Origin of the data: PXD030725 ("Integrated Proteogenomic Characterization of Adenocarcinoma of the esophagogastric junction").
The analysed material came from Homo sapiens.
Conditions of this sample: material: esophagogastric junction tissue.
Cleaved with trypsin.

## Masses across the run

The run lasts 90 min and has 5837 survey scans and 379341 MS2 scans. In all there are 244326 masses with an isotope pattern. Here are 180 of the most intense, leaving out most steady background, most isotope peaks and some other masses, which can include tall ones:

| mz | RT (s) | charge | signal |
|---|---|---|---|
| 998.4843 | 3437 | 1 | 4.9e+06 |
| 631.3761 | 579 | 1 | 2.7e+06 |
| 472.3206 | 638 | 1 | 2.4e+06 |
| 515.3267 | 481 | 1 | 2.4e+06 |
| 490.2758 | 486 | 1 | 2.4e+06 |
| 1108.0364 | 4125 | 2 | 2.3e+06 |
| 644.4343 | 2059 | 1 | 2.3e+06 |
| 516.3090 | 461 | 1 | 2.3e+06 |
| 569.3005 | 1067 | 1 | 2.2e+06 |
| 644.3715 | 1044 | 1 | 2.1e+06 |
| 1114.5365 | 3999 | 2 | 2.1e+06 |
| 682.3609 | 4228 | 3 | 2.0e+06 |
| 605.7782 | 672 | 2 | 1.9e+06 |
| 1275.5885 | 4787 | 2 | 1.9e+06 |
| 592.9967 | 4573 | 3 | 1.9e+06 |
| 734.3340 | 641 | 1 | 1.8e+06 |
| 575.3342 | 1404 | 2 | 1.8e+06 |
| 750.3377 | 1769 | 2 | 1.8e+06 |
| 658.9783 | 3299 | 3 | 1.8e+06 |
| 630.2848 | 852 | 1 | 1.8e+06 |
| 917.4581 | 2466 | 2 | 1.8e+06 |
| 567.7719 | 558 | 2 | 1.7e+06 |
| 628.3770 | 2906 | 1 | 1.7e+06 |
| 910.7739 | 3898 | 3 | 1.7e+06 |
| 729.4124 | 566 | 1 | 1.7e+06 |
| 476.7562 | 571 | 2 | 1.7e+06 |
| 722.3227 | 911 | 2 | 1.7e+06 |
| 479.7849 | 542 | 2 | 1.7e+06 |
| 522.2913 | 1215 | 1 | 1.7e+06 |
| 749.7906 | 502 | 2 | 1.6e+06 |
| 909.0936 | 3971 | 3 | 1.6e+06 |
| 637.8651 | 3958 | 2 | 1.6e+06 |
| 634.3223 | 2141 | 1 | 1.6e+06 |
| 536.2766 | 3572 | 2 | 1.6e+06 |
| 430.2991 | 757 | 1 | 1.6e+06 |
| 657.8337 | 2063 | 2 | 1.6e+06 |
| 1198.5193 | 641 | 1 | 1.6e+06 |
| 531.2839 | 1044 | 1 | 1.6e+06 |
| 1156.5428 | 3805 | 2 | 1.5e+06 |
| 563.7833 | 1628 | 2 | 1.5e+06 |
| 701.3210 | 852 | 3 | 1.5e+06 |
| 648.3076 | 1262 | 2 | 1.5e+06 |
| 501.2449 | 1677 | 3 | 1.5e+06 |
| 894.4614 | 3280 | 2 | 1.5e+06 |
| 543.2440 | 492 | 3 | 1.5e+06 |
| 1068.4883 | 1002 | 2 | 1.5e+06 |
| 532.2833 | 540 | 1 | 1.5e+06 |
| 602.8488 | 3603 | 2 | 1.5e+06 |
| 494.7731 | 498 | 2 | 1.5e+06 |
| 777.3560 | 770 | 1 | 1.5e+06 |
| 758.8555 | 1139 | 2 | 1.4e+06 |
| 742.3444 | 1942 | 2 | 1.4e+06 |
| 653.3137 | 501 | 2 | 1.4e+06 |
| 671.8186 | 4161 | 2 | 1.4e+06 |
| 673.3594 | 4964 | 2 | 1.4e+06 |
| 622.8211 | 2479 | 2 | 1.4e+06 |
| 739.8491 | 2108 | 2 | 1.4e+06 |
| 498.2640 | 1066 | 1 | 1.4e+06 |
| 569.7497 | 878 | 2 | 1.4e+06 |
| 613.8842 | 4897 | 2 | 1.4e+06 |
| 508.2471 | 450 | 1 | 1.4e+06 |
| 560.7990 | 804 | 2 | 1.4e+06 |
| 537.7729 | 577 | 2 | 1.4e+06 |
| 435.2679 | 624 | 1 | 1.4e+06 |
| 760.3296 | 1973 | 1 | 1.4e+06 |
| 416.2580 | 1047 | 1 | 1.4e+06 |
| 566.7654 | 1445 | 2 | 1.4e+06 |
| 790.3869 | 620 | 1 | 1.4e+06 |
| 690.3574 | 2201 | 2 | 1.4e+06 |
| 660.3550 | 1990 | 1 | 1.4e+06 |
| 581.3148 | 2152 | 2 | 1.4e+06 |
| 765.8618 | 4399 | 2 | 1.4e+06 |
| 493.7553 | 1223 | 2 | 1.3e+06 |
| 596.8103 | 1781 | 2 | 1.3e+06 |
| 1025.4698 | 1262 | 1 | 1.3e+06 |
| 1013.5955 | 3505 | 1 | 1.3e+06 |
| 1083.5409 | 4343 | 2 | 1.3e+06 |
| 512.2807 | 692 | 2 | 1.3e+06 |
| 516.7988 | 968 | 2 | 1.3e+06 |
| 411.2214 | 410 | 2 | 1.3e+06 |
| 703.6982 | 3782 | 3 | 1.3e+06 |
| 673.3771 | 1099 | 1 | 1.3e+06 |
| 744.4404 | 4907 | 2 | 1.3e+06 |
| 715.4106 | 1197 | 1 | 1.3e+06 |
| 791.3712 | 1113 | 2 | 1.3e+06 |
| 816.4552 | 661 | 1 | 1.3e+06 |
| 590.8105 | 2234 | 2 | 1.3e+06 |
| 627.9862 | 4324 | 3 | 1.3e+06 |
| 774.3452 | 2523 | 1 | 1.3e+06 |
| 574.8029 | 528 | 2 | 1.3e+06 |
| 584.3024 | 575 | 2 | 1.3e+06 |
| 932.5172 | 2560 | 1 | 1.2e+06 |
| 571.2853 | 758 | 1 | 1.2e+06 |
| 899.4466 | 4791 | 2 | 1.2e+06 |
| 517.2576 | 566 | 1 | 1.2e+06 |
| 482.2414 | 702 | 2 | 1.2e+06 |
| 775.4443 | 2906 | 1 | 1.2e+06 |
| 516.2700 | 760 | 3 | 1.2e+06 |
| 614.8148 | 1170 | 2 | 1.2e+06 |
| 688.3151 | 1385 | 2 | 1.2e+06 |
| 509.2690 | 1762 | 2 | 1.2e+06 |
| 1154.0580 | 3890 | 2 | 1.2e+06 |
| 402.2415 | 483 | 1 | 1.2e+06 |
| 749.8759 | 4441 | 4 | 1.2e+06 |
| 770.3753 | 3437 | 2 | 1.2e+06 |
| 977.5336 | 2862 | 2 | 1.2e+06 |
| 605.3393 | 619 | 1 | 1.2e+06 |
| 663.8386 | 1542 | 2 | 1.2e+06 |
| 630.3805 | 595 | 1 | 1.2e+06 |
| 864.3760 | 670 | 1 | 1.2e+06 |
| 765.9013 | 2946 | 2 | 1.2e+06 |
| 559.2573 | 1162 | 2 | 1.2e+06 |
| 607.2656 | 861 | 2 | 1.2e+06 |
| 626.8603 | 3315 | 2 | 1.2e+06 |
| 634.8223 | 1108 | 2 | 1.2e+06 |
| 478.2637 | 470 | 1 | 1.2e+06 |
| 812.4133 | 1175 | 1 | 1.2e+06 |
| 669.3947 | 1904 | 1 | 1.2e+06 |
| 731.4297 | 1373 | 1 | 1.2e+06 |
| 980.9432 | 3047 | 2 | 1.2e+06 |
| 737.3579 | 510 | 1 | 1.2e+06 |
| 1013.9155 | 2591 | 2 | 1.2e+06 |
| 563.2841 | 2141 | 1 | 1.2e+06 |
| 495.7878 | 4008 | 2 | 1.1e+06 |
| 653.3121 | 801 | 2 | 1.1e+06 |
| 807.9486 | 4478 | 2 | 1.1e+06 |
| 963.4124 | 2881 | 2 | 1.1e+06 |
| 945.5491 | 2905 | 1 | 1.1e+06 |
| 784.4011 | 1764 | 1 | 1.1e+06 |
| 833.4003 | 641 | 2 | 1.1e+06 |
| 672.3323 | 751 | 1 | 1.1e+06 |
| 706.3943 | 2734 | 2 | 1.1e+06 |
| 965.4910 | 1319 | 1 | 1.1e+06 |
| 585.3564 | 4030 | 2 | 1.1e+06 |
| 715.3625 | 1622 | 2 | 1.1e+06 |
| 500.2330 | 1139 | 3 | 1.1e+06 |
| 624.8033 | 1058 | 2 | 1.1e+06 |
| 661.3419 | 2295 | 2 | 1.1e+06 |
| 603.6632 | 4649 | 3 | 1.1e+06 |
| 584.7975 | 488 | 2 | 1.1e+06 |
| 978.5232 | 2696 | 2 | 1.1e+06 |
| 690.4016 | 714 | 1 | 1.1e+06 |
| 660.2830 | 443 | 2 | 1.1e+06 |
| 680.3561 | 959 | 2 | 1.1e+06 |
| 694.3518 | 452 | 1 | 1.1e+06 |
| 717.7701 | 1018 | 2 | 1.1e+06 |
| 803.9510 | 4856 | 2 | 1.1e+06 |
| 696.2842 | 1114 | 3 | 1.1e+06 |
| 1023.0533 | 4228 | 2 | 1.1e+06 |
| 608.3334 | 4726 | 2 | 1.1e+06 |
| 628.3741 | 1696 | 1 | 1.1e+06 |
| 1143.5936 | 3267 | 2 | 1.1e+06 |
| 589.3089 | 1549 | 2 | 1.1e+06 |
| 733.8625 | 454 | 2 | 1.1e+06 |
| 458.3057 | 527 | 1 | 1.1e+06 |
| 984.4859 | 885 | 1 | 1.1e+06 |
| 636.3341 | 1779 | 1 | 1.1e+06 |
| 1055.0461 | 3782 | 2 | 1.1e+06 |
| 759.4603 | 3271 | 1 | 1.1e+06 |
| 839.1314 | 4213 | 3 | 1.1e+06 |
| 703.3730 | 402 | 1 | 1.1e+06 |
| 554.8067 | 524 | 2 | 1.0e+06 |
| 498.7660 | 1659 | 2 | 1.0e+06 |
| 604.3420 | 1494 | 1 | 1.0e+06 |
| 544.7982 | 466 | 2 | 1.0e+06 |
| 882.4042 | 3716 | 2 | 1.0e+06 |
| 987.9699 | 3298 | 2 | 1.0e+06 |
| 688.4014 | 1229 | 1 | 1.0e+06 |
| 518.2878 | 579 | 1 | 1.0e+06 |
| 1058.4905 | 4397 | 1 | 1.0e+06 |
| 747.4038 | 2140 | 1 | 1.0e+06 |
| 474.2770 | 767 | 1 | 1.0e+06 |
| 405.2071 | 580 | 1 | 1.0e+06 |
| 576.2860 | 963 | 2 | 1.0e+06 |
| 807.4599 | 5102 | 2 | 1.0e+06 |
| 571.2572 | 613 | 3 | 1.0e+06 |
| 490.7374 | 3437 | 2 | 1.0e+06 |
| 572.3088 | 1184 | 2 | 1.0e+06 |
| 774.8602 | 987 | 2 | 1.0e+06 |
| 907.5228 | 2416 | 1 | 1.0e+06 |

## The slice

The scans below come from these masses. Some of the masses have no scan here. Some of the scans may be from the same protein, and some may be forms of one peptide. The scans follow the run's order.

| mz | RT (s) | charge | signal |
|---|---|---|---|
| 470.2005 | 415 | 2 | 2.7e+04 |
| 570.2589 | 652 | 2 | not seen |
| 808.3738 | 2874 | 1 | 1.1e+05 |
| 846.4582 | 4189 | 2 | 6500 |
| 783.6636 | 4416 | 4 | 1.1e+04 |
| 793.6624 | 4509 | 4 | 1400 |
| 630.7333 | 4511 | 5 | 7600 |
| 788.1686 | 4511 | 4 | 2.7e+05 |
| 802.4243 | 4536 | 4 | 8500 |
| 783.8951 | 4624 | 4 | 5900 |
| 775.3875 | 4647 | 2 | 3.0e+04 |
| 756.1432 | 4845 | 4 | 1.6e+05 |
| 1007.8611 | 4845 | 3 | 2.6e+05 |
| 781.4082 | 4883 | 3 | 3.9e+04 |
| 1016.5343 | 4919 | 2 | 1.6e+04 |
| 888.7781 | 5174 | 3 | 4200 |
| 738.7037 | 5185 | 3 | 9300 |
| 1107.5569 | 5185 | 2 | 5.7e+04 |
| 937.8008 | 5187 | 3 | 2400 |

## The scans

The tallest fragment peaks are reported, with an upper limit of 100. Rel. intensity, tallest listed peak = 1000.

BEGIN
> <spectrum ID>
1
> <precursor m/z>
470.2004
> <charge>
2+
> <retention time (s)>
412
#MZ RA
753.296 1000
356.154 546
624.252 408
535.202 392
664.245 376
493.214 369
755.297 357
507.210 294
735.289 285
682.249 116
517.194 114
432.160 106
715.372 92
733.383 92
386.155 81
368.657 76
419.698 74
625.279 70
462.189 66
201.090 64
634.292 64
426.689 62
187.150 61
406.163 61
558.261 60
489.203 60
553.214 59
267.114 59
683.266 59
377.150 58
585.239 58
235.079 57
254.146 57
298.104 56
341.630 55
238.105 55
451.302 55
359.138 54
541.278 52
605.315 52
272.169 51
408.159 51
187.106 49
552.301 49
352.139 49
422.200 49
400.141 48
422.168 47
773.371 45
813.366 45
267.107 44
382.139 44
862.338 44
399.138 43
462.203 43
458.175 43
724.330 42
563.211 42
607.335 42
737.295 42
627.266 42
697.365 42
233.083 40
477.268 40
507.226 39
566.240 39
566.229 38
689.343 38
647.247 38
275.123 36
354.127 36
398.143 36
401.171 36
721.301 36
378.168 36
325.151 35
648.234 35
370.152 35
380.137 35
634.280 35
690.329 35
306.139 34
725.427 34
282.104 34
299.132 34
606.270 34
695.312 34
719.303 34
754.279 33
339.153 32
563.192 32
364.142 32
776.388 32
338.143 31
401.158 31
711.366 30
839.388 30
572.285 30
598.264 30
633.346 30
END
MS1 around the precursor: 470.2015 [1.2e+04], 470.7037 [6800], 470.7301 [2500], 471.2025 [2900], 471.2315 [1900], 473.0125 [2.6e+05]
Top candidate: SVEMHHEA, 0.99
From: Elongation factor 1-alpha 1 (EEF1A1, P68104) (or a close relative)
Identified fragments:
m/z 187.106: b2+
m/z 201.090: y2-H2O+
m/z 238.105: y4-H2O++
m/z 338.143: y3-H2O+
m/z 356.154: y3+
m/z 377.150: y6++
m/z 406.163: internal-MHH
m/z 426.689: y7++
m/z 493.214: y4+
m/z 535.202: internal-EMHH
m/z 566.240: b5-H2O+
m/z 624.252: y5+
m/z 721.301: b6+
m/z 735.289: y6-H2O+
m/z 753.296: y6+

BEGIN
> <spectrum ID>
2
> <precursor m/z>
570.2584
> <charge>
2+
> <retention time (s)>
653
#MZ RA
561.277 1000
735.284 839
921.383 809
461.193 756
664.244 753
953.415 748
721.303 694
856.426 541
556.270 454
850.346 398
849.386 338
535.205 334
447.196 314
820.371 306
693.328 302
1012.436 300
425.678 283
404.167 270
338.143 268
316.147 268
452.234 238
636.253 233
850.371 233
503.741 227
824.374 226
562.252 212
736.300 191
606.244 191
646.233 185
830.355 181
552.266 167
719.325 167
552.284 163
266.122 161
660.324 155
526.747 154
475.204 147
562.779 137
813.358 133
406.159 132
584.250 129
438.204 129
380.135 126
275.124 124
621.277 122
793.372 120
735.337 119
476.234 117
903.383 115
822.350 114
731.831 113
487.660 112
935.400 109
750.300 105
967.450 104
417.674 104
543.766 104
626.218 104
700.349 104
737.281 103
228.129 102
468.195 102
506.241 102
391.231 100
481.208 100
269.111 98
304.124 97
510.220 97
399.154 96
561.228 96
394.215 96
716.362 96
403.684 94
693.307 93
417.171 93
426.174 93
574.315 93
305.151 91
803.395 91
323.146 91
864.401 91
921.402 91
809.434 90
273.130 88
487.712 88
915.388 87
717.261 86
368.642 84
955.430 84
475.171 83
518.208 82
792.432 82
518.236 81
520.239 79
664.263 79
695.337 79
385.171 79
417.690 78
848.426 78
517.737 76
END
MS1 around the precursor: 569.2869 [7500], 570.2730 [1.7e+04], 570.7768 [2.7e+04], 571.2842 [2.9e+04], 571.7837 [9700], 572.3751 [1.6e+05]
Against scan 1, this peptide measures about 200.12 Da heavier. Recurring here: scan 1's b6+. Moved by the same mass, divided by the ion's charge: that scan's y3+ to 556.270 (y5+ here), y4+ to 693.328 (y6+ here), y5+ to 824.374 (y7+ here), y6+ to 953.415 (y8+ here), y7++ to 526.747 (y9++ here).
Top candidate: SVEMHHEALS, 0.99
From: Elongation factor 1-alpha 1 (EEF1A1, P68104) (or a close relative)
Identified fragments:
m/z 316.147: b3+
m/z 338.143: internal-HEA
m/z 403.684: y7-H2O++
m/z 404.167: internal-HHE
m/z 425.678: b7++
m/z 447.196: b4+
m/z 461.193: b8++
m/z 475.204: internal-HHEA
m/z 517.737: b9++
m/z 518.236: b9++ isotope
m/z 526.747: y9++
m/z 535.205: internal-EMHH
m/z 556.270: y5+
m/z 584.250: b5+
m/z 693.307: a6+
m/z 693.328: y6+
m/z 721.303: b6+
m/z 822.350: a7+
m/z 824.374: y7+
m/z 850.346: b7+
m/z 903.383: b8-H2O+
m/z 921.383: b8+
m/z 935.400: y8-H2O+
m/z 953.415: y8+

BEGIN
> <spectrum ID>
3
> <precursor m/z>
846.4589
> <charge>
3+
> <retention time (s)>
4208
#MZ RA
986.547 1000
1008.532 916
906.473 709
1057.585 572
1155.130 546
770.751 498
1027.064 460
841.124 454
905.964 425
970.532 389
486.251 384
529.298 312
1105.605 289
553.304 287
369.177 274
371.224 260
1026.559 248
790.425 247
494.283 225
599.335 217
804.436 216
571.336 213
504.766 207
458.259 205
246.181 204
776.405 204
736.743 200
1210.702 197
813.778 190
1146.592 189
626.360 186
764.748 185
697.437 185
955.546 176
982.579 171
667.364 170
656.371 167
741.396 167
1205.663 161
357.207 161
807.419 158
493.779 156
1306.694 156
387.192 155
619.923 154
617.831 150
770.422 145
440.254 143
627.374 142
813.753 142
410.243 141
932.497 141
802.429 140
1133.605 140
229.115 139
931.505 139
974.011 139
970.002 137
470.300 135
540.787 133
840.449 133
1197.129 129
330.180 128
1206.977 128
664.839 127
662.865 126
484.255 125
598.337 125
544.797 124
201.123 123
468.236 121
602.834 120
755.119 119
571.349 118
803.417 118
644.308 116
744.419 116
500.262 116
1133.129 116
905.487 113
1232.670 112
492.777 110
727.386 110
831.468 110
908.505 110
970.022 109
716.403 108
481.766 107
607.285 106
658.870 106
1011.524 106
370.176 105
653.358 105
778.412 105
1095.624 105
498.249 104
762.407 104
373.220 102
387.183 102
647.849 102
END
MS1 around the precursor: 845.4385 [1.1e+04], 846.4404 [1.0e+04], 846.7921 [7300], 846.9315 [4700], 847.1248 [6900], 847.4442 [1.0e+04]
Top candidate: unknown

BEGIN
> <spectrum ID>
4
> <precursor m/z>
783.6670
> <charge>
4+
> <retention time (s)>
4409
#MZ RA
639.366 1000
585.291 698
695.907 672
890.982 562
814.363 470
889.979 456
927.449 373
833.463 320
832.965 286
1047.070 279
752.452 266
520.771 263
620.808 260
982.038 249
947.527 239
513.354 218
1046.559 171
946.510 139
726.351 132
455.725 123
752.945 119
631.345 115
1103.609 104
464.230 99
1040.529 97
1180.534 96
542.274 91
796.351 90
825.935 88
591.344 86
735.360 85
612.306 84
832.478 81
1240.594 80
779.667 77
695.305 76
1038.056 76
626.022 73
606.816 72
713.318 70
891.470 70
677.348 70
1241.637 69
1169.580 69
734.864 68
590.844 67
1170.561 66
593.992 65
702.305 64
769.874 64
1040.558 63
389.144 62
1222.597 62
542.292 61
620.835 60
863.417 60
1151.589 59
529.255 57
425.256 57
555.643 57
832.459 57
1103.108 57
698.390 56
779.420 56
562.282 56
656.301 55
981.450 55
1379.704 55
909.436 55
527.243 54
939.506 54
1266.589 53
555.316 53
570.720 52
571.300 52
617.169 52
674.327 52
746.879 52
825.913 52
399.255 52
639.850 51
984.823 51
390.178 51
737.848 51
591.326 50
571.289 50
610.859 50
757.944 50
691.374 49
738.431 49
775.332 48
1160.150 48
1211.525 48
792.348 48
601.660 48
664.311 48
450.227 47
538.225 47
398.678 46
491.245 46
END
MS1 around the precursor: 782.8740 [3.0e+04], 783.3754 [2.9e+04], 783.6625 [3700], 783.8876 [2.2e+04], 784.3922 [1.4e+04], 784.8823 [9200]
Top candidate: KD(-h2o)GNASGTTLLEALDC(cam)ILPPTRPTDKPLR, 0.15; KDGNAS(-h2o)GTTLLEALDC(cam)ILPPTRPTDKPLR, 0.10; KDGNASGT(-h2o)TLLEALDC(cam)ILPPTRPTDKPLR, 0.10
The peaks do not settle the modification site.
From: Elongation factor 1-alpha 1 (EEF1A1, P68104) (or a close relative), if the peptide is right
Identified fragments for the leading candidate:
m/z 389.144: internal-LDC(cam)
m/z 398.678: b9-H2O++
m/z 464.230: b10++
m/z 513.354: y4+
m/z 520.771: b11++
m/z 538.225: b6-NH3+
m/z 555.316: y14+++
m/z 585.291: b12++
m/z 590.844: y10++
m/z 591.344: y10++ isotope
m/z 612.306: b13-NH3++
m/z 620.808: b13++
m/z 631.345: y16+++
m/z 639.366: y11++
m/z 677.348: b14++
m/z 695.305: b8-H2O+
m/z 695.907: y12++
m/z 713.318: b8+
m/z 726.351: b15-NH3++
m/z 734.864: b15++
m/z 735.360: b15++ isotope
m/z 752.452: y13++
m/z 779.420: prec-NH3++++
m/z 779.667: prec-NH3++++ isotope
m/z 796.351: b9-H2O+
m/z 814.363: b9+
m/z 832.478: y14++
m/z 889.979: y15++
m/z 909.436: b10-H2O+
m/z 927.449: b10+
m/z 946.510: y16++
m/z 982.038: y17++
m/z 1038.056: y18-NH3++
m/z 1040.529: b11+
m/z 1046.559: y18++
m/z 1047.070: y18++ isotope
m/z 1103.108: y19++
m/z 1103.609: y19++ isotope
m/z 1169.580: b12+
m/z 1222.597: b13-H2O+
m/z 1240.594: b13+

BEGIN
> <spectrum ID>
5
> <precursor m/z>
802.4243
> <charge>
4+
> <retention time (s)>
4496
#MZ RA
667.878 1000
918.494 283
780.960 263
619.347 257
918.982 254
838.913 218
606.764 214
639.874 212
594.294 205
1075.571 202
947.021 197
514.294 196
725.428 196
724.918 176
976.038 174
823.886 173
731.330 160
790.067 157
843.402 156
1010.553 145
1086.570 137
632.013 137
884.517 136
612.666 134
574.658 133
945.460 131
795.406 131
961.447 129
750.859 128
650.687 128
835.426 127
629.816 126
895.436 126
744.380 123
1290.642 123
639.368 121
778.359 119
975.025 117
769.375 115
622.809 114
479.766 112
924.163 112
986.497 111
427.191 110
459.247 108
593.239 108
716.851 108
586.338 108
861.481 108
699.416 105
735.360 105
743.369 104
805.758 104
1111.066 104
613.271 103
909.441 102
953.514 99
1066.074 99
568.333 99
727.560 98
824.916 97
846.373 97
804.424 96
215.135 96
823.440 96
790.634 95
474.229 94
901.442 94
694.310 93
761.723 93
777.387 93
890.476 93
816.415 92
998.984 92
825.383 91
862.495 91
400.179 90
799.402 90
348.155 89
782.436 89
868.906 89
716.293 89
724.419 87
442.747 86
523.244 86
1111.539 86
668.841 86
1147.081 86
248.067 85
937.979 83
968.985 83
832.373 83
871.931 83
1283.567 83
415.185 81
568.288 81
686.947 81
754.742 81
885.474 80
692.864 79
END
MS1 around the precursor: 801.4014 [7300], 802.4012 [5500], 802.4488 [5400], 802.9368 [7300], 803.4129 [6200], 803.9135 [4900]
Top candidate: KDGNASGTTLLEALDC(cam)ILPPTRPTD(cam)KPLR, 0.20; KDGNASGTTLLEALDC(cam)ILPPTRPTDK(cam)PLR, 0.15
The peaks do not settle the modification site.
From: Elongation factor 1-alpha 1 (EEF1A1, P68104) (or a close relative), if the peptide is right
Identified fragments for the leading candidate:
m/z 594.294: b12++
m/z 612.666: y15+++
m/z 619.347: y10++
m/z 629.816: b13++
m/z 667.878: y11++
m/z 724.419: y12++
m/z 731.330: b8+
m/z 735.360: b15-NH3++
m/z 754.742: y19+++
m/z 780.960: y13++
m/z 823.886: b16++
m/z 832.373: b9+
m/z 918.494: y15++
m/z 945.460: b10+
m/z 975.025: y16++
m/z 1010.553: y17++
m/z 1066.074: y18-H2O++

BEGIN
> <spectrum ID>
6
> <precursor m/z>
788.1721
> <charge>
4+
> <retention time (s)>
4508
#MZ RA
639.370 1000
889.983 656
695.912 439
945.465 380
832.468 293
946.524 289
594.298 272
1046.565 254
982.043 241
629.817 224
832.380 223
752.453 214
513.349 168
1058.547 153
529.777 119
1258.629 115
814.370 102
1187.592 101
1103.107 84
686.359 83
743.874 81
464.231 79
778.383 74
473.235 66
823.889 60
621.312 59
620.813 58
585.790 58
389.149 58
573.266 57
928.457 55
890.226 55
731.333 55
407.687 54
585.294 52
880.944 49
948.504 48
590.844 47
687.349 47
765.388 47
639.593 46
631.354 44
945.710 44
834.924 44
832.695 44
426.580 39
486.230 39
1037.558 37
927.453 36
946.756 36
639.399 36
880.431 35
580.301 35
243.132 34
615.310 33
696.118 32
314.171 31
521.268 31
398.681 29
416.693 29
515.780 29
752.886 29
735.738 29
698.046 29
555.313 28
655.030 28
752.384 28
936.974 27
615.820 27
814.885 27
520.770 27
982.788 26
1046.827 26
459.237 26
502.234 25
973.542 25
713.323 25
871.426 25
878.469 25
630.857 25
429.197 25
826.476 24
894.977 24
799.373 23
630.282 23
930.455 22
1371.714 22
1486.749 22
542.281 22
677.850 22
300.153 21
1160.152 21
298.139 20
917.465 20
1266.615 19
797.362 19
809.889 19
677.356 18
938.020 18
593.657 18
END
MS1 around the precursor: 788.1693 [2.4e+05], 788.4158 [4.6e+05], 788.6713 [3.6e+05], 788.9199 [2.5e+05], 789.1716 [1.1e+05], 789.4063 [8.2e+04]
Top candidate: KDGNASGTTLLEALDC(cam)ILPPTRPTDKPLR, 0.99
From: Elongation factor 1-alpha 1 (EEF1A1, P68104) (or a close relative)
Identified fragments:
m/z 243.132: internal-LE
m/z 300.153: internal-ALD
m/z 314.171: internal-LEA
m/z 389.149: internal-LDC(cam)
m/z 407.687: b9-H2O++
m/z 416.693: b9++
m/z 426.580: y11+++
m/z 429.197: internal-EALD
m/z 464.231: b10-H2O++
m/z 473.235: b10++
m/z 486.230: b5+
m/z 502.234: internal-LDC(cam)I
m/z 513.349: y4+
m/z 520.770: b11-H2O++
m/z 521.268: b11-NH3++
m/z 529.777: b11++
m/z 555.313: y14+++
m/z 573.266: b6+
m/z 585.294: b12-H2O++
m/z 585.790: b12-NH3++
m/z 590.844: y10++
m/z 593.657: y15+++
m/z 594.298: b12++
m/z 620.813: b13-H2O++
m/z 621.312: b13-H2O++ isotope
m/z 629.817: b13++
m/z 630.282: b7+
m/z 630.857: y11-NH3++
m/z 631.354: y16+++
m/z 639.370: y11++
m/z 655.030: y17+++
m/z 677.356: b14-H2O++
m/z 677.850: b14-NH3++
m/z 686.359: b14++
m/z 695.912: y12++
m/z 698.046: y18+++
m/z 713.323: b8-H2O+
m/z 731.333: b8+
m/z 735.738: y19+++
m/z 743.874: b15++
m/z 752.453: y13++
m/z 814.370: b9-H2O+
m/z 814.885: b16-H2O++
m/z 823.889: b16++
m/z 826.476: y7+
m/z 832.380: b9+
m/z 832.468: y14++
m/z 871.426: b17-H2O++
m/z 880.431: b17++
m/z 889.983: y15++
m/z 917.465: a10+
m/z 927.453: b10-H2O+
m/z 928.457: b18-NH3++
m/z 936.974: b18++
m/z 938.020: y16-NH3++
m/z 945.465: b10+
m/z 946.524: y16++
m/z 982.043: y17++
m/z 1037.558: y18-H2O++
m/z 1046.565: y18++
m/z 1058.547: b11+
m/z 1103.107: y19++
m/z 1187.592: b12+
m/z 1258.629: b13+
m/z 1371.714: b14+
m/z 1486.749: b15+

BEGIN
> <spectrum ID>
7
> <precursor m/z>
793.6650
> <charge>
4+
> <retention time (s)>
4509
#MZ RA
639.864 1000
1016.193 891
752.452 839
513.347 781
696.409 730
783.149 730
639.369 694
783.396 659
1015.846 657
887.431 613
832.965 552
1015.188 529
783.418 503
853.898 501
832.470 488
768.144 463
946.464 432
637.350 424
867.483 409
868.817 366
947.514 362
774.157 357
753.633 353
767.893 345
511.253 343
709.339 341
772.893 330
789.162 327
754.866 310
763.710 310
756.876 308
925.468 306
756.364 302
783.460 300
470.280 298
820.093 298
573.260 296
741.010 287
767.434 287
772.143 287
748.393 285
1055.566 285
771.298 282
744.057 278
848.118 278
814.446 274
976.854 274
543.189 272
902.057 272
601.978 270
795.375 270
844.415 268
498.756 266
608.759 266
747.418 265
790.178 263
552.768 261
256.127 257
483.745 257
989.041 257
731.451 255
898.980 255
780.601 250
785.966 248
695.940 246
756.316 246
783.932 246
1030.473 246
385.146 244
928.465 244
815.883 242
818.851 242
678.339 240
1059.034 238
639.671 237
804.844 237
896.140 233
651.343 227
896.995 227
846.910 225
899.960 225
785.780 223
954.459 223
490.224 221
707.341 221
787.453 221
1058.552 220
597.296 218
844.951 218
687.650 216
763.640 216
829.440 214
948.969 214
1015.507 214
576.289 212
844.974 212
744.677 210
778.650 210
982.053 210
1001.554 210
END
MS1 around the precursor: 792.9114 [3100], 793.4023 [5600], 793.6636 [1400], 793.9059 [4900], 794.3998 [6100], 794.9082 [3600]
Top candidate: KDGNASGTTLLEALDC(cam)ILPPTRPTDKPLR with a sodium ion in place of a proton (+21.982 Da); the site is not settled, 0.40
From: Elongation factor 1-alpha 1 (EEF1A1, P68104) (or a close relative), if the peptide is right
Identified fragments:
m/z 513.347: y4+
m/z 573.260: b6+
m/z 639.369: y11++
m/z 752.452: y13++
m/z 754.866: b15++
m/z 789.162: prec-H2O++++
m/z 814.446: y21+++
m/z 832.470: y14++
m/z 832.965: y14++ isotope
m/z 848.118: y22+++
m/z 896.140: y24+++
m/z 976.854: y27+++
m/z 982.053: y17++
m/z 1015.188: y28+++
m/z 1058.552: b11+

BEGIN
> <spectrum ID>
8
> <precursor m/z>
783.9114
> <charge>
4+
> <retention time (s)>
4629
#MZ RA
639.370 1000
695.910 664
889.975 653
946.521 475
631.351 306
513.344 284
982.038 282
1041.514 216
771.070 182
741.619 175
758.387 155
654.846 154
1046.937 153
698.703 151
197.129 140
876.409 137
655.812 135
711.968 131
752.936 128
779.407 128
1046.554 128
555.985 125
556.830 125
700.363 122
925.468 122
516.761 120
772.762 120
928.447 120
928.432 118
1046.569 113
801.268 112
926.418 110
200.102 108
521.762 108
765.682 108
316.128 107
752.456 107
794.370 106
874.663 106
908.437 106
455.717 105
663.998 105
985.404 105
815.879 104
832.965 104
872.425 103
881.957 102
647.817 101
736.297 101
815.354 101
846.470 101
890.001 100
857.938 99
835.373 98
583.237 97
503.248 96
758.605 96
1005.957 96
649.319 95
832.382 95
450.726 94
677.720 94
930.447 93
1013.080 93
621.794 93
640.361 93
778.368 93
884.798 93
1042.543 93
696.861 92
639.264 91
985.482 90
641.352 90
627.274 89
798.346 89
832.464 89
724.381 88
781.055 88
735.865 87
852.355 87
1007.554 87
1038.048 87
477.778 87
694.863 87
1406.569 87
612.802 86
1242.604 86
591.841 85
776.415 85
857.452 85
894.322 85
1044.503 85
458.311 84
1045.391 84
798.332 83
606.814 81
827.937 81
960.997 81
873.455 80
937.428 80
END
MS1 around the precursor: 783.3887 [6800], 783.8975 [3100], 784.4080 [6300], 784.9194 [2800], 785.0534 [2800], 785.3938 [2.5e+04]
Top candidate: KDGN(-nh3)ASGTTLLEALDC(cam)ILPPTRPTDKPLR, 0.35
From: Elongation factor 1-alpha 1 (EEF1A1, P68104) (or a close relative), if the peptide is right
Identified fragments:
m/z 455.717: b10-H2O++
m/z 513.344: y4+
m/z 612.802: b13-NH3++
m/z 631.351: y16+++
m/z 639.370: y11++
m/z 695.910: y12++
m/z 752.456: y13++
m/z 779.407: prec-H2O++++
m/z 798.332: b9-NH3+
m/z 815.354: b9+
m/z 832.464: y14++
m/z 832.965: y14++ isotope
m/z 889.975: y15++
m/z 928.432: b10+
m/z 928.447: b18++
m/z 946.521: y16++
m/z 982.038: y17++
m/z 1038.048: y18-NH3++
m/z 1041.514: b11+
m/z 1046.569: y18++

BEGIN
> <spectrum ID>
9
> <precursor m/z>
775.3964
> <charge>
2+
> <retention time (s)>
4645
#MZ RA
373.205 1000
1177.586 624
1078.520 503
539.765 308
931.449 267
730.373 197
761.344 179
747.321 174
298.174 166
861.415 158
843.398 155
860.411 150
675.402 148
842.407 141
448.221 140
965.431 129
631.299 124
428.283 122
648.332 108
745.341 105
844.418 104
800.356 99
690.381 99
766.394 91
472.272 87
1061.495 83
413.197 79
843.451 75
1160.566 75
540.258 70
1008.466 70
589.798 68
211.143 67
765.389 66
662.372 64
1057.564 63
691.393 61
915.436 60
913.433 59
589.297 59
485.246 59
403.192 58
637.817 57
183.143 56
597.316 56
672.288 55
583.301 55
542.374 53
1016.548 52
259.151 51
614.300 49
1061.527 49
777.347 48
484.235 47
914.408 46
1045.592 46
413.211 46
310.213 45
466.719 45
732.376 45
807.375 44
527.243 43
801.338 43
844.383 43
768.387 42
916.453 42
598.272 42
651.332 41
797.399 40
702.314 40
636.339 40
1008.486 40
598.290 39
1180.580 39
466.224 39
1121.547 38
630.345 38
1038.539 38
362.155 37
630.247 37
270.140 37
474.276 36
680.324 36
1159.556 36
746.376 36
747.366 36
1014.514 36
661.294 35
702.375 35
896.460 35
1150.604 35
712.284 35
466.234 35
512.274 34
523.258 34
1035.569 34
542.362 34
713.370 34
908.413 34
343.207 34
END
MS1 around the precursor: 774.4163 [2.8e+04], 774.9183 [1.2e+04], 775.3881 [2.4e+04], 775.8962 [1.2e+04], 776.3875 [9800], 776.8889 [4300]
Top candidate: IGYNPDTVAFVPISG, 0.90
From: Elongation factor 1-alpha 1 (EEF1A1, P68104) (or a close relative)
Identified fragments:
m/z 211.143: internal-PI
m/z 298.174: internal-PIS
m/z 310.213: internal-VPI
m/z 373.205: y4+
m/z 448.221: b4+
m/z 472.272: y5+
m/z 690.381: y7+
m/z 761.344: b7+
m/z 766.394: prec-H2O++
m/z 842.407: b8-H2O+
m/z 860.411: b8+
m/z 861.415: b8+ isotope
m/z 913.433: b9-H2O+
m/z 931.449: b9+
m/z 1061.495: b10-NH3+
m/z 1078.520: b10+
m/z 1160.566: b11-NH3+
m/z 1177.586: b11+

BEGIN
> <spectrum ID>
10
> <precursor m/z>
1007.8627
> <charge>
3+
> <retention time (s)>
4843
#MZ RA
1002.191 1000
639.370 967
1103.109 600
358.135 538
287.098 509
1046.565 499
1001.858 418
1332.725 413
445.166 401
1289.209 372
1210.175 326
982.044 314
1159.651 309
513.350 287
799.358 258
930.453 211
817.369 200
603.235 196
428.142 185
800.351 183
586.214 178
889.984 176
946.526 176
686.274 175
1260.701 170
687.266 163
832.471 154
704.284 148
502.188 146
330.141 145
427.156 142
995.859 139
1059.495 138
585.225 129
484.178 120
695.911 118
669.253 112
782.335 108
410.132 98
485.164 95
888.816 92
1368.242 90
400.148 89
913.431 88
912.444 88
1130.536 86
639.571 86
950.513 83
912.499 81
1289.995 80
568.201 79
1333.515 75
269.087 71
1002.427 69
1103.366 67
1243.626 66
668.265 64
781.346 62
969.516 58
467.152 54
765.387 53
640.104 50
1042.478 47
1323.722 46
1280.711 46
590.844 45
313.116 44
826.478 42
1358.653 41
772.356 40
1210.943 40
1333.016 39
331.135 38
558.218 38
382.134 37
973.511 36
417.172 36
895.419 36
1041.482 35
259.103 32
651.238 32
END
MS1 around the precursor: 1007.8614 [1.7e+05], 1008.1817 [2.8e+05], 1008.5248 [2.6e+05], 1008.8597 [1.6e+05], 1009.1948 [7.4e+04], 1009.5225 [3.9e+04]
Compared with scan 6, this peptide measures about 128.09 Da lighter. Shared peaks include scan 6's y11++, y12++, y14++, y15++, y16++, y17++, y18++ and y19++. Shifted by that mass: that scan's b5+ to 358.135 (b4+ here), b6+ to 445.166 (b5+ here), b7+ to 502.188 (b6+ here), b8+ to 603.235 (b7+ here), b9+ to 704.284 (b8+ here).
Top candidate: DGNASGTTLLEALDC(cam)ILPPTRPTDKPLR, 0.99
From: Elongation factor 1-alpha 1 (EEF1A1, P68104) (or a close relative)
Identified fragments:
m/z 259.103: a3+
m/z 269.087: b3-H2O+
m/z 287.098: b3+
m/z 330.141: a4+
m/z 358.135: b4+
m/z 417.172: a5+
m/z 427.156: b5-H2O+
m/z 428.142: b5-NH3+
m/z 445.166: b5+
m/z 484.178: b6-H2O+
m/z 485.164: b6-NH3+
m/z 502.188: b6+
m/z 513.350: y4+
m/z 585.225: b7-H2O+
m/z 586.214: b7-NH3+
m/z 590.844: y10++
m/z 603.235: b7+
m/z 639.370: y11++
m/z 686.274: b8-H2O+
m/z 695.911: y12++
m/z 704.284: b8+
m/z 799.358: b9-H2O+
m/z 817.369: b9+
m/z 826.478: y7+
m/z 832.471: y14++
m/z 889.984: y15++
m/z 912.444: b10-H2O+
m/z 912.499: y25+++
m/z 913.431: b10-NH3+
m/z 930.453: b10+
m/z 946.526: y16++
m/z 950.513: y26+++
m/z 969.516: y27+++
m/z 982.044: y17++
m/z 1001.858: prec-H2O+++
m/z 1002.191: prec-NH3+++
m/z 1041.482: b11-H2O+
m/z 1042.478: b11-NH3+
m/z 1046.565: y18++
m/z 1059.495: b11+
m/z 1103.109: y19++
m/z 1130.536: b12+
m/z 1159.651: y20++
m/z 1210.175: y21++
m/z 1243.626: b13+
m/z 1260.701: y22++
m/z 1289.209: y23++
m/z 1323.722: y24-H2O++
m/z 1332.725: y24++
m/z 1358.653: b14+
m/z 1368.242: y25++

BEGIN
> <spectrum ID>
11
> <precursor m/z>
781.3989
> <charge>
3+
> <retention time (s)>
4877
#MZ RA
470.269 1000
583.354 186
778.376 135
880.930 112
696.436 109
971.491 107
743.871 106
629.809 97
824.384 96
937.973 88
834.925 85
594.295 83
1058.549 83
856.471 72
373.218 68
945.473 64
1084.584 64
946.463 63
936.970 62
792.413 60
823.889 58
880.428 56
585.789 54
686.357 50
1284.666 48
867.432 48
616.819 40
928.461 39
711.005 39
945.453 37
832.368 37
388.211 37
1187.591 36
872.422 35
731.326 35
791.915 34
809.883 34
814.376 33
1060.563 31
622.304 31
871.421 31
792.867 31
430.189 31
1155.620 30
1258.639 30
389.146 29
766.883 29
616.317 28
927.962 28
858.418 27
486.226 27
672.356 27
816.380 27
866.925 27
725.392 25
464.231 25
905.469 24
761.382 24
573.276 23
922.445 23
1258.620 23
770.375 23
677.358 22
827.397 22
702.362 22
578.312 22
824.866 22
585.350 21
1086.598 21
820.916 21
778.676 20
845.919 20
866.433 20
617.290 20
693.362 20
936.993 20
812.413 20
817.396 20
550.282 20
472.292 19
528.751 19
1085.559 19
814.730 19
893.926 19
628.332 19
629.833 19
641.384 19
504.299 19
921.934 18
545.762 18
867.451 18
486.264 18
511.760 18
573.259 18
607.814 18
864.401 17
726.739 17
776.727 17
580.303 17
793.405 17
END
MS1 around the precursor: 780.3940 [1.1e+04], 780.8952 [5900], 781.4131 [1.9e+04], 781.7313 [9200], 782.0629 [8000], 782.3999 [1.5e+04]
Relative to scan 6, this peptide measures about 807.48 Da lighter. The peaks in common include scan 6's b12++, b13+, b13++, b14++, b15++, b16++, b17++ and b18++. Shifted by that mass, divided by the ion's charge: scan 6's y17++ to 578.312 (y10++ here).
Top candidate: KDGNASGTTLLEALDC(cam)ILPPTR, 0.99
From: Elongation factor 1-alpha 1 (EEF1A1, P68104) (or a close relative)
Identified fragments:
m/z 373.218: y3+
m/z 389.146: internal-LDC(cam)
m/z 464.231: b10-H2O++
m/z 470.269: y4+
m/z 486.226: b5+
m/z 573.259: b6+
m/z 578.312: y10++
m/z 583.354: y5+
m/z 585.789: b12-NH3++
m/z 594.295: b12++
m/z 629.809: b13++
m/z 677.358: b14-H2O++
m/z 686.357: b14++
m/z 696.436: y6+
m/z 731.326: b8+
m/z 743.871: b15++
m/z 814.376: b9-H2O+
m/z 823.889: b16++
m/z 824.384: b16++ isotope
m/z 832.368: b9+
m/z 856.471: y7+
m/z 871.421: b17-H2O++
m/z 880.428: b17++
m/z 880.930: b17++ isotope
m/z 927.962: b18-H2O++
m/z 928.461: b18-NH3++
m/z 936.970: b18++
m/z 945.473: b10+
m/z 971.491: y8+
m/z 1058.549: b11+
m/z 1084.584: y9+
m/z 1155.620: y10+
m/z 1187.591: b12+
m/z 1258.620: b13+
m/z 1284.666: y11+

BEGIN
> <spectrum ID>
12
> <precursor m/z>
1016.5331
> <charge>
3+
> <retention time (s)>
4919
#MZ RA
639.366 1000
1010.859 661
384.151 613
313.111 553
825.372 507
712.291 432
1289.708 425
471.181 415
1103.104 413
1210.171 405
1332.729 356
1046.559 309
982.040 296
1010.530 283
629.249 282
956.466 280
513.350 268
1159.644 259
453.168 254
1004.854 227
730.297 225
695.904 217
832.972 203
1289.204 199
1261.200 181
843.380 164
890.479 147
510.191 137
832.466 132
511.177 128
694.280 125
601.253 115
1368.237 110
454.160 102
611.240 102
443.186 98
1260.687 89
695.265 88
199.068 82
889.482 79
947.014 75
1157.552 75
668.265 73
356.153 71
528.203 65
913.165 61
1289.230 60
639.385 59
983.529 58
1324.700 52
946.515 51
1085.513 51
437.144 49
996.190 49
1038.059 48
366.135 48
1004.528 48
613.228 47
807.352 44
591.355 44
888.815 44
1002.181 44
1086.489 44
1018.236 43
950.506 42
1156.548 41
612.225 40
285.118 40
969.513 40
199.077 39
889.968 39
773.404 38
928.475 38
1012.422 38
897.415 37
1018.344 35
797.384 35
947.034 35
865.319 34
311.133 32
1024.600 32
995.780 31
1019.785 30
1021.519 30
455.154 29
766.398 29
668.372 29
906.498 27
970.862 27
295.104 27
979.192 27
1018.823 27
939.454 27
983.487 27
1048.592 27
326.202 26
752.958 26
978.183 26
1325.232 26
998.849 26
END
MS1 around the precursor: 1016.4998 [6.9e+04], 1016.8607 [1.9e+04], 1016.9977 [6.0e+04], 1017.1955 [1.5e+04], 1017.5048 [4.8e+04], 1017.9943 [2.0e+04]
Compared with scan 10, this peptide measures about 26.01 Da heavier. Shared peaks include scan 10's y20++, y21++, y22++, y23++, y24++, y25++, y26+++ and y27+++. Shifted by that mass: scan 10's b3+ to 313.111, b4+ to 384.151, b5+ to 471.181, b6+ to 528.203, b7+ to 629.249.
Top candidate: (+26)-DGNASGTTLLEALDC(cam)ILPPTRPTDKPLR, 0.90
From: Elongation factor 1-alpha 1 (EEF1A1, P68104) (or a close relative)
Identified fragments:
m/z 199.068: b2+
m/z 285.118: a3+
m/z 295.104: b3-H2O+
m/z 313.111: b3+
m/z 356.153: a4+
m/z 366.135: b4-H2O+
m/z 384.151: b4+
m/z 443.186: a5+
m/z 453.168: b5-H2O+
m/z 454.160: b5-NH3+
m/z 471.181: b5+
m/z 510.191: b6-H2O+
m/z 511.177: b6-NH3+
m/z 513.350: y4+
m/z 528.203: b6+
m/z 601.253: a7+
m/z 611.240: b7-H2O+
m/z 612.225: b7-NH3+
m/z 629.249: b7+
m/z 639.366: y11++
m/z 695.904: y12++
m/z 712.291: b8-H2O+
m/z 730.297: b8+
m/z 825.372: b9-H2O+
m/z 832.466: y14++
m/z 832.972: y14++ isotope
m/z 843.380: b9+
m/z 889.968: y15++
m/z 928.475: a10+
m/z 946.515: y16++
m/z 947.014: y16++ isotope
m/z 950.506: y26+++
m/z 956.466: b10+
m/z 969.513: y27+++
m/z 982.040: y17++
m/z 1010.530: prec-H2O+++
m/z 1010.859: prec-NH3+++
m/z 1038.059: y18-NH3++
m/z 1046.559: y18++
m/z 1085.513: b11+
m/z 1103.104: y19++
m/z 1156.548: b12+
m/z 1159.644: y20++
m/z 1210.171: y21++
m/z 1260.687: y22++
m/z 1289.204: y23++
m/z 1289.708: y23++ isotope
m/z 1332.729: y24++
m/z 1368.237: y25++

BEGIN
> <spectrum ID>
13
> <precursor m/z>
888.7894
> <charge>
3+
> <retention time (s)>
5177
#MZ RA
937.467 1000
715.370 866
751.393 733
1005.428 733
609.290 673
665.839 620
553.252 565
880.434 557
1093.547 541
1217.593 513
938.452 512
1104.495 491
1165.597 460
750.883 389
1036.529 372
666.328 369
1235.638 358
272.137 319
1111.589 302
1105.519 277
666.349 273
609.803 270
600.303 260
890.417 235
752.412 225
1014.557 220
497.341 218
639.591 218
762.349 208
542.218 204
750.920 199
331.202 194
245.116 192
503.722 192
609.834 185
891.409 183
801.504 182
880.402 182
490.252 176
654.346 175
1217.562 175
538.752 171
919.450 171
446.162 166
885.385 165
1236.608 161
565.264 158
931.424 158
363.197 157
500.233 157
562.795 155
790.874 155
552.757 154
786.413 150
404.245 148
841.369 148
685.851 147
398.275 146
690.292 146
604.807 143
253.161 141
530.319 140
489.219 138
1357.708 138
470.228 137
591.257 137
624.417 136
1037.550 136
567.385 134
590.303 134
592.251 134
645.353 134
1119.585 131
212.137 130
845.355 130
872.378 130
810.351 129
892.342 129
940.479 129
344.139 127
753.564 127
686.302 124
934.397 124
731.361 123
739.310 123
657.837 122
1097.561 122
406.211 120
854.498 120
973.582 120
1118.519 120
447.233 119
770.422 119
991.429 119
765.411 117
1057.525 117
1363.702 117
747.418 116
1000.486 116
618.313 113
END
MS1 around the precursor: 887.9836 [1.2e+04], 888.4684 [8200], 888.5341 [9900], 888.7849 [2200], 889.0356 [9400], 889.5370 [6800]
Top candidate: ITGTSQADC(cam)AVLIVAAGVGEFEAGISK, 0.90
From: Elongation factor 1-alpha 1 (EEF1A1, P68104) (or a close relative)
Identified fragments:
m/z 404.245: y4+
m/z 609.803: y13-NH3++
m/z 618.313: y13++
m/z 751.393: y7+
m/z 880.434: y8+
m/z 919.450: y9-H2O+
m/z 934.397: b9+
m/z 937.467: y9+
m/z 1005.428: b10+
m/z 1036.529: y10+
m/z 1093.547: y11+
m/z 1104.495: b11+
m/z 1217.593: b12+
m/z 1235.638: y13+

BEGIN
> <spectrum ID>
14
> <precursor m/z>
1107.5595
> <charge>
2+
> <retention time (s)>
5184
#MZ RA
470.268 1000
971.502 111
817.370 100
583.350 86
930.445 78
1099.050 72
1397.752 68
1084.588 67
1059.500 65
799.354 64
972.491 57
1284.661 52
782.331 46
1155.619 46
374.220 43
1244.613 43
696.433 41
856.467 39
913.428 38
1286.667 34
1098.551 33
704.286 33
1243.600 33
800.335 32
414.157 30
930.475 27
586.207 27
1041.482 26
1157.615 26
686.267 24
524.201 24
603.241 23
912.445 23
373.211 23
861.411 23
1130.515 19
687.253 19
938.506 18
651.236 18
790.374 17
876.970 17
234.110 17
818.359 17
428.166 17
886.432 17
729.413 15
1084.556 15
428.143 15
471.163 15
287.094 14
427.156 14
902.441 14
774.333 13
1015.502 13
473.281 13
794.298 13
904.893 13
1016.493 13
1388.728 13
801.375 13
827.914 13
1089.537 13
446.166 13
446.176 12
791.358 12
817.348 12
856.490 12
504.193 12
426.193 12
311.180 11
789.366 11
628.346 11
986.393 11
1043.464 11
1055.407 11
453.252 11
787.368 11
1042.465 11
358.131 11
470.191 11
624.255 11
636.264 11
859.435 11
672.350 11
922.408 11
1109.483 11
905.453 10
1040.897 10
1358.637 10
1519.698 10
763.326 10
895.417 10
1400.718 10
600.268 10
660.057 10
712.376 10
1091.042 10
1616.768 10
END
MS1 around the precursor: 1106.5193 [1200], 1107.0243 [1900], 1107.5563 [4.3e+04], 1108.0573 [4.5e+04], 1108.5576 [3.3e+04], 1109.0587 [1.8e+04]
Relative to scan 11, this peptide measures about 128.07 Da lighter. The peaks in common include scan 11's y4+, y5+, y6+, y7+, y8+, y9+, y10+ and y11+. Moved by the same mass: that scan's b8+ to 603.241 (b7+ here), b9+ to 704.286 (b8+ here), b12+ to 1059.500 (b11+ here).
Top candidate: DGNASGTTLLEALDC(cam)ILPPTR, 0.99
From: Elongation factor 1-alpha 1 (EEF1A1, P68104) (or a close relative)
Identified fragments:
m/z 287.094: b3+
m/z 358.131: b4+
m/z 427.156: b5-H2O+
m/z 428.143: b5-NH3+
m/z 453.252: y4-NH3+
m/z 470.268: y4+
m/z 583.350: y5+
m/z 586.207: b7-NH3+
m/z 603.241: b7+
m/z 686.267: b8-H2O+
m/z 687.253: b8-NH3+
m/z 696.433: y6+
m/z 704.286: b8+
m/z 789.366: a9+
m/z 799.354: b9-H2O+
m/z 800.335: b9-NH3+
m/z 817.370: b9+
m/z 856.467: y7+
m/z 876.970: y16-NH3++
m/z 912.445: b10-H2O+
m/z 913.428: b10-NH3+
m/z 930.445: b10+
m/z 971.502: y8+
m/z 1041.482: b11-H2O+
m/z 1042.465: b11-NH3+
m/z 1043.464: b11-NH3+ isotope
m/z 1059.500: b11+
m/z 1084.588: y9+
m/z 1098.551: prec-H2O++
m/z 1099.050: prec-NH3++
m/z 1130.515: b12+
m/z 1155.619: y10+
m/z 1243.600: b13+
m/z 1244.613: b13+ isotope
m/z 1284.661: y11+
m/z 1358.637: b14+
m/z 1397.752: y12+

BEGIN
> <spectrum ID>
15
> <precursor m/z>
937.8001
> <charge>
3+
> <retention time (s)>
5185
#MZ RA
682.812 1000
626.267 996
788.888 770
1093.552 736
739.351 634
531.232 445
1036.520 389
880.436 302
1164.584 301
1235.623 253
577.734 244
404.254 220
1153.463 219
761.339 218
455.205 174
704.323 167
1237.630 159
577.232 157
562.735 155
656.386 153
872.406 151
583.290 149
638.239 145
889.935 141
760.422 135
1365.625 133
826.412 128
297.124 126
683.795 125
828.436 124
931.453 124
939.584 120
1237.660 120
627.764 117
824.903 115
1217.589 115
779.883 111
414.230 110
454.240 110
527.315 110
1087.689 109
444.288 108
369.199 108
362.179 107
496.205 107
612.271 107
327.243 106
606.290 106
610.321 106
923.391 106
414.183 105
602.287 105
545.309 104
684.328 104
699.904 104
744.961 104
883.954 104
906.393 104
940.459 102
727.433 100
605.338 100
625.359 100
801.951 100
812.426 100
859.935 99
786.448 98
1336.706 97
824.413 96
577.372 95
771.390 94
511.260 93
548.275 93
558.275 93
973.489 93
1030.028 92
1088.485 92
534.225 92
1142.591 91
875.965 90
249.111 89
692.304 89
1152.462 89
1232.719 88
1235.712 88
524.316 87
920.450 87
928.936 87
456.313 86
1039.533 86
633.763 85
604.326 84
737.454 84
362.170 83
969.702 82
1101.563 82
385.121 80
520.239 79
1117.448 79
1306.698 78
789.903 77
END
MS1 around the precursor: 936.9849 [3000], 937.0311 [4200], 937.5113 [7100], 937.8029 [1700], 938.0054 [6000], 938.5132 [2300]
Relative to scan 13, the neutral mass is about 147.03 Da heavier. Shared peaks include scan 13's y4+, y8+, y10+, y11+ and y13+. Moved by the same mass: that scan's b10+ to 1152.462 (b11+ here).
Top candidate: M(ox)ITGTSQADC(cam)AVLIVAAGVGEFEAGISK, 0.90
From: Elongation factor 1-alpha 1 (EEF1A1, P68104) (or a close relative)
Identified fragments:
m/z 362.179: b3+
m/z 404.254: y4+
m/z 520.239: b5+
m/z 604.326: y6+
m/z 880.436: y8+
m/z 920.450: y9-NH3+
m/z 1030.028: y21-H2O++
m/z 1036.520: y10+
m/z 1093.552: y11+
m/z 1152.462: b11+
m/z 1164.584: y12+
m/z 1235.623: y13+

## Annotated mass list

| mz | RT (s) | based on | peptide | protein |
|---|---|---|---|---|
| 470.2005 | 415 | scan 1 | SVEMHHEA | EEF1A1 (or a close relative) |
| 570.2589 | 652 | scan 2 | SVEMHHEALS | EEF1A1 (or a close relative) |
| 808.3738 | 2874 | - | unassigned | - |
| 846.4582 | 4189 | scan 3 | unassigned | - |
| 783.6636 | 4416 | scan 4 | KD(-h2o)GNASGTTLLEALDC(cam)ILPPTRPTDKPLR (only a guess) | EEF1A1 (or a close relative), if the peptide is right |
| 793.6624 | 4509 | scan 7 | KDGNASGTTLLEALDC(cam)ILPPTRPTDKPLR with a sodium ion in place of a proton (+21.982 Da) (unlocalised) (only a guess) | EEF1A1 (or a close relative), if the peptide is right |
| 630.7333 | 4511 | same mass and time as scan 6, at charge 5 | KDGNASGTTLLEALDC(cam)ILPPTRPTDKPLR | EEF1A1 (or a close relative) |
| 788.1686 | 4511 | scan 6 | KDGNASGTTLLEALDC(cam)ILPPTRPTDKPLR | EEF1A1 (or a close relative) |
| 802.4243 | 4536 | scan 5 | KDGNASGTTLLEALDC(cam)ILPPTRPTD(cam)KPLR (only a guess) | EEF1A1 (or a close relative), if the peptide is right |
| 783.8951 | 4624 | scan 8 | KDGN(-nh3)ASGTTLLEALDC(cam)ILPPTRPTDKPLR (only a guess) | EEF1A1 (or a close relative), if the peptide is right |
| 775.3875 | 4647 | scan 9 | IGYNPDTVAFVPISG | EEF1A1 (or a close relative) |
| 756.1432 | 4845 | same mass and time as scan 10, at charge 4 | DGNASGTTLLEALDC(cam)ILPPTRPTDKPLR | EEF1A1 (or a close relative) |
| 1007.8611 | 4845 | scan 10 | DGNASGTTLLEALDC(cam)ILPPTRPTDKPLR | EEF1A1 (or a close relative) |
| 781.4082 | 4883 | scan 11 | KDGNASGTTLLEALDC(cam)ILPPTR | EEF1A1 (or a close relative) |
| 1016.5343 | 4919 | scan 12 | (+26)-DGNASGTTLLEALDC(cam)ILPPTRPTDKPLR | EEF1A1 (or a close relative) |
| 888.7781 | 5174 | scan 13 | ITGTSQADC(cam)AVLIVAAGVGEFEAGISK | EEF1A1 (or a close relative) |
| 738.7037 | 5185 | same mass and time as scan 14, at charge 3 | DGNASGTTLLEALDC(cam)ILPPTR | EEF1A1 (or a close relative) |
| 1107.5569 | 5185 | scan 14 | DGNASGTTLLEALDC(cam)ILPPTR | EEF1A1 (or a close relative) |
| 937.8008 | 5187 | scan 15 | M(ox)ITGTSQADC(cam)AVLIVAAGVGEFEAGISK | EEF1A1 (or a close relative) |

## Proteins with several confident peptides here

- Scans 1, 2, 6, 9, 10, 11, 12, 13, 14 and 15: 9 peptides of Elongation factor 1-alpha 1 (EEF1A1, P68104). These scans cover residues 102-129, 181-195, 219-247 and 291-300 of its 462 residues. Each could also come from a close relative. Scans 4, 5, 7 and 8 may belong here too.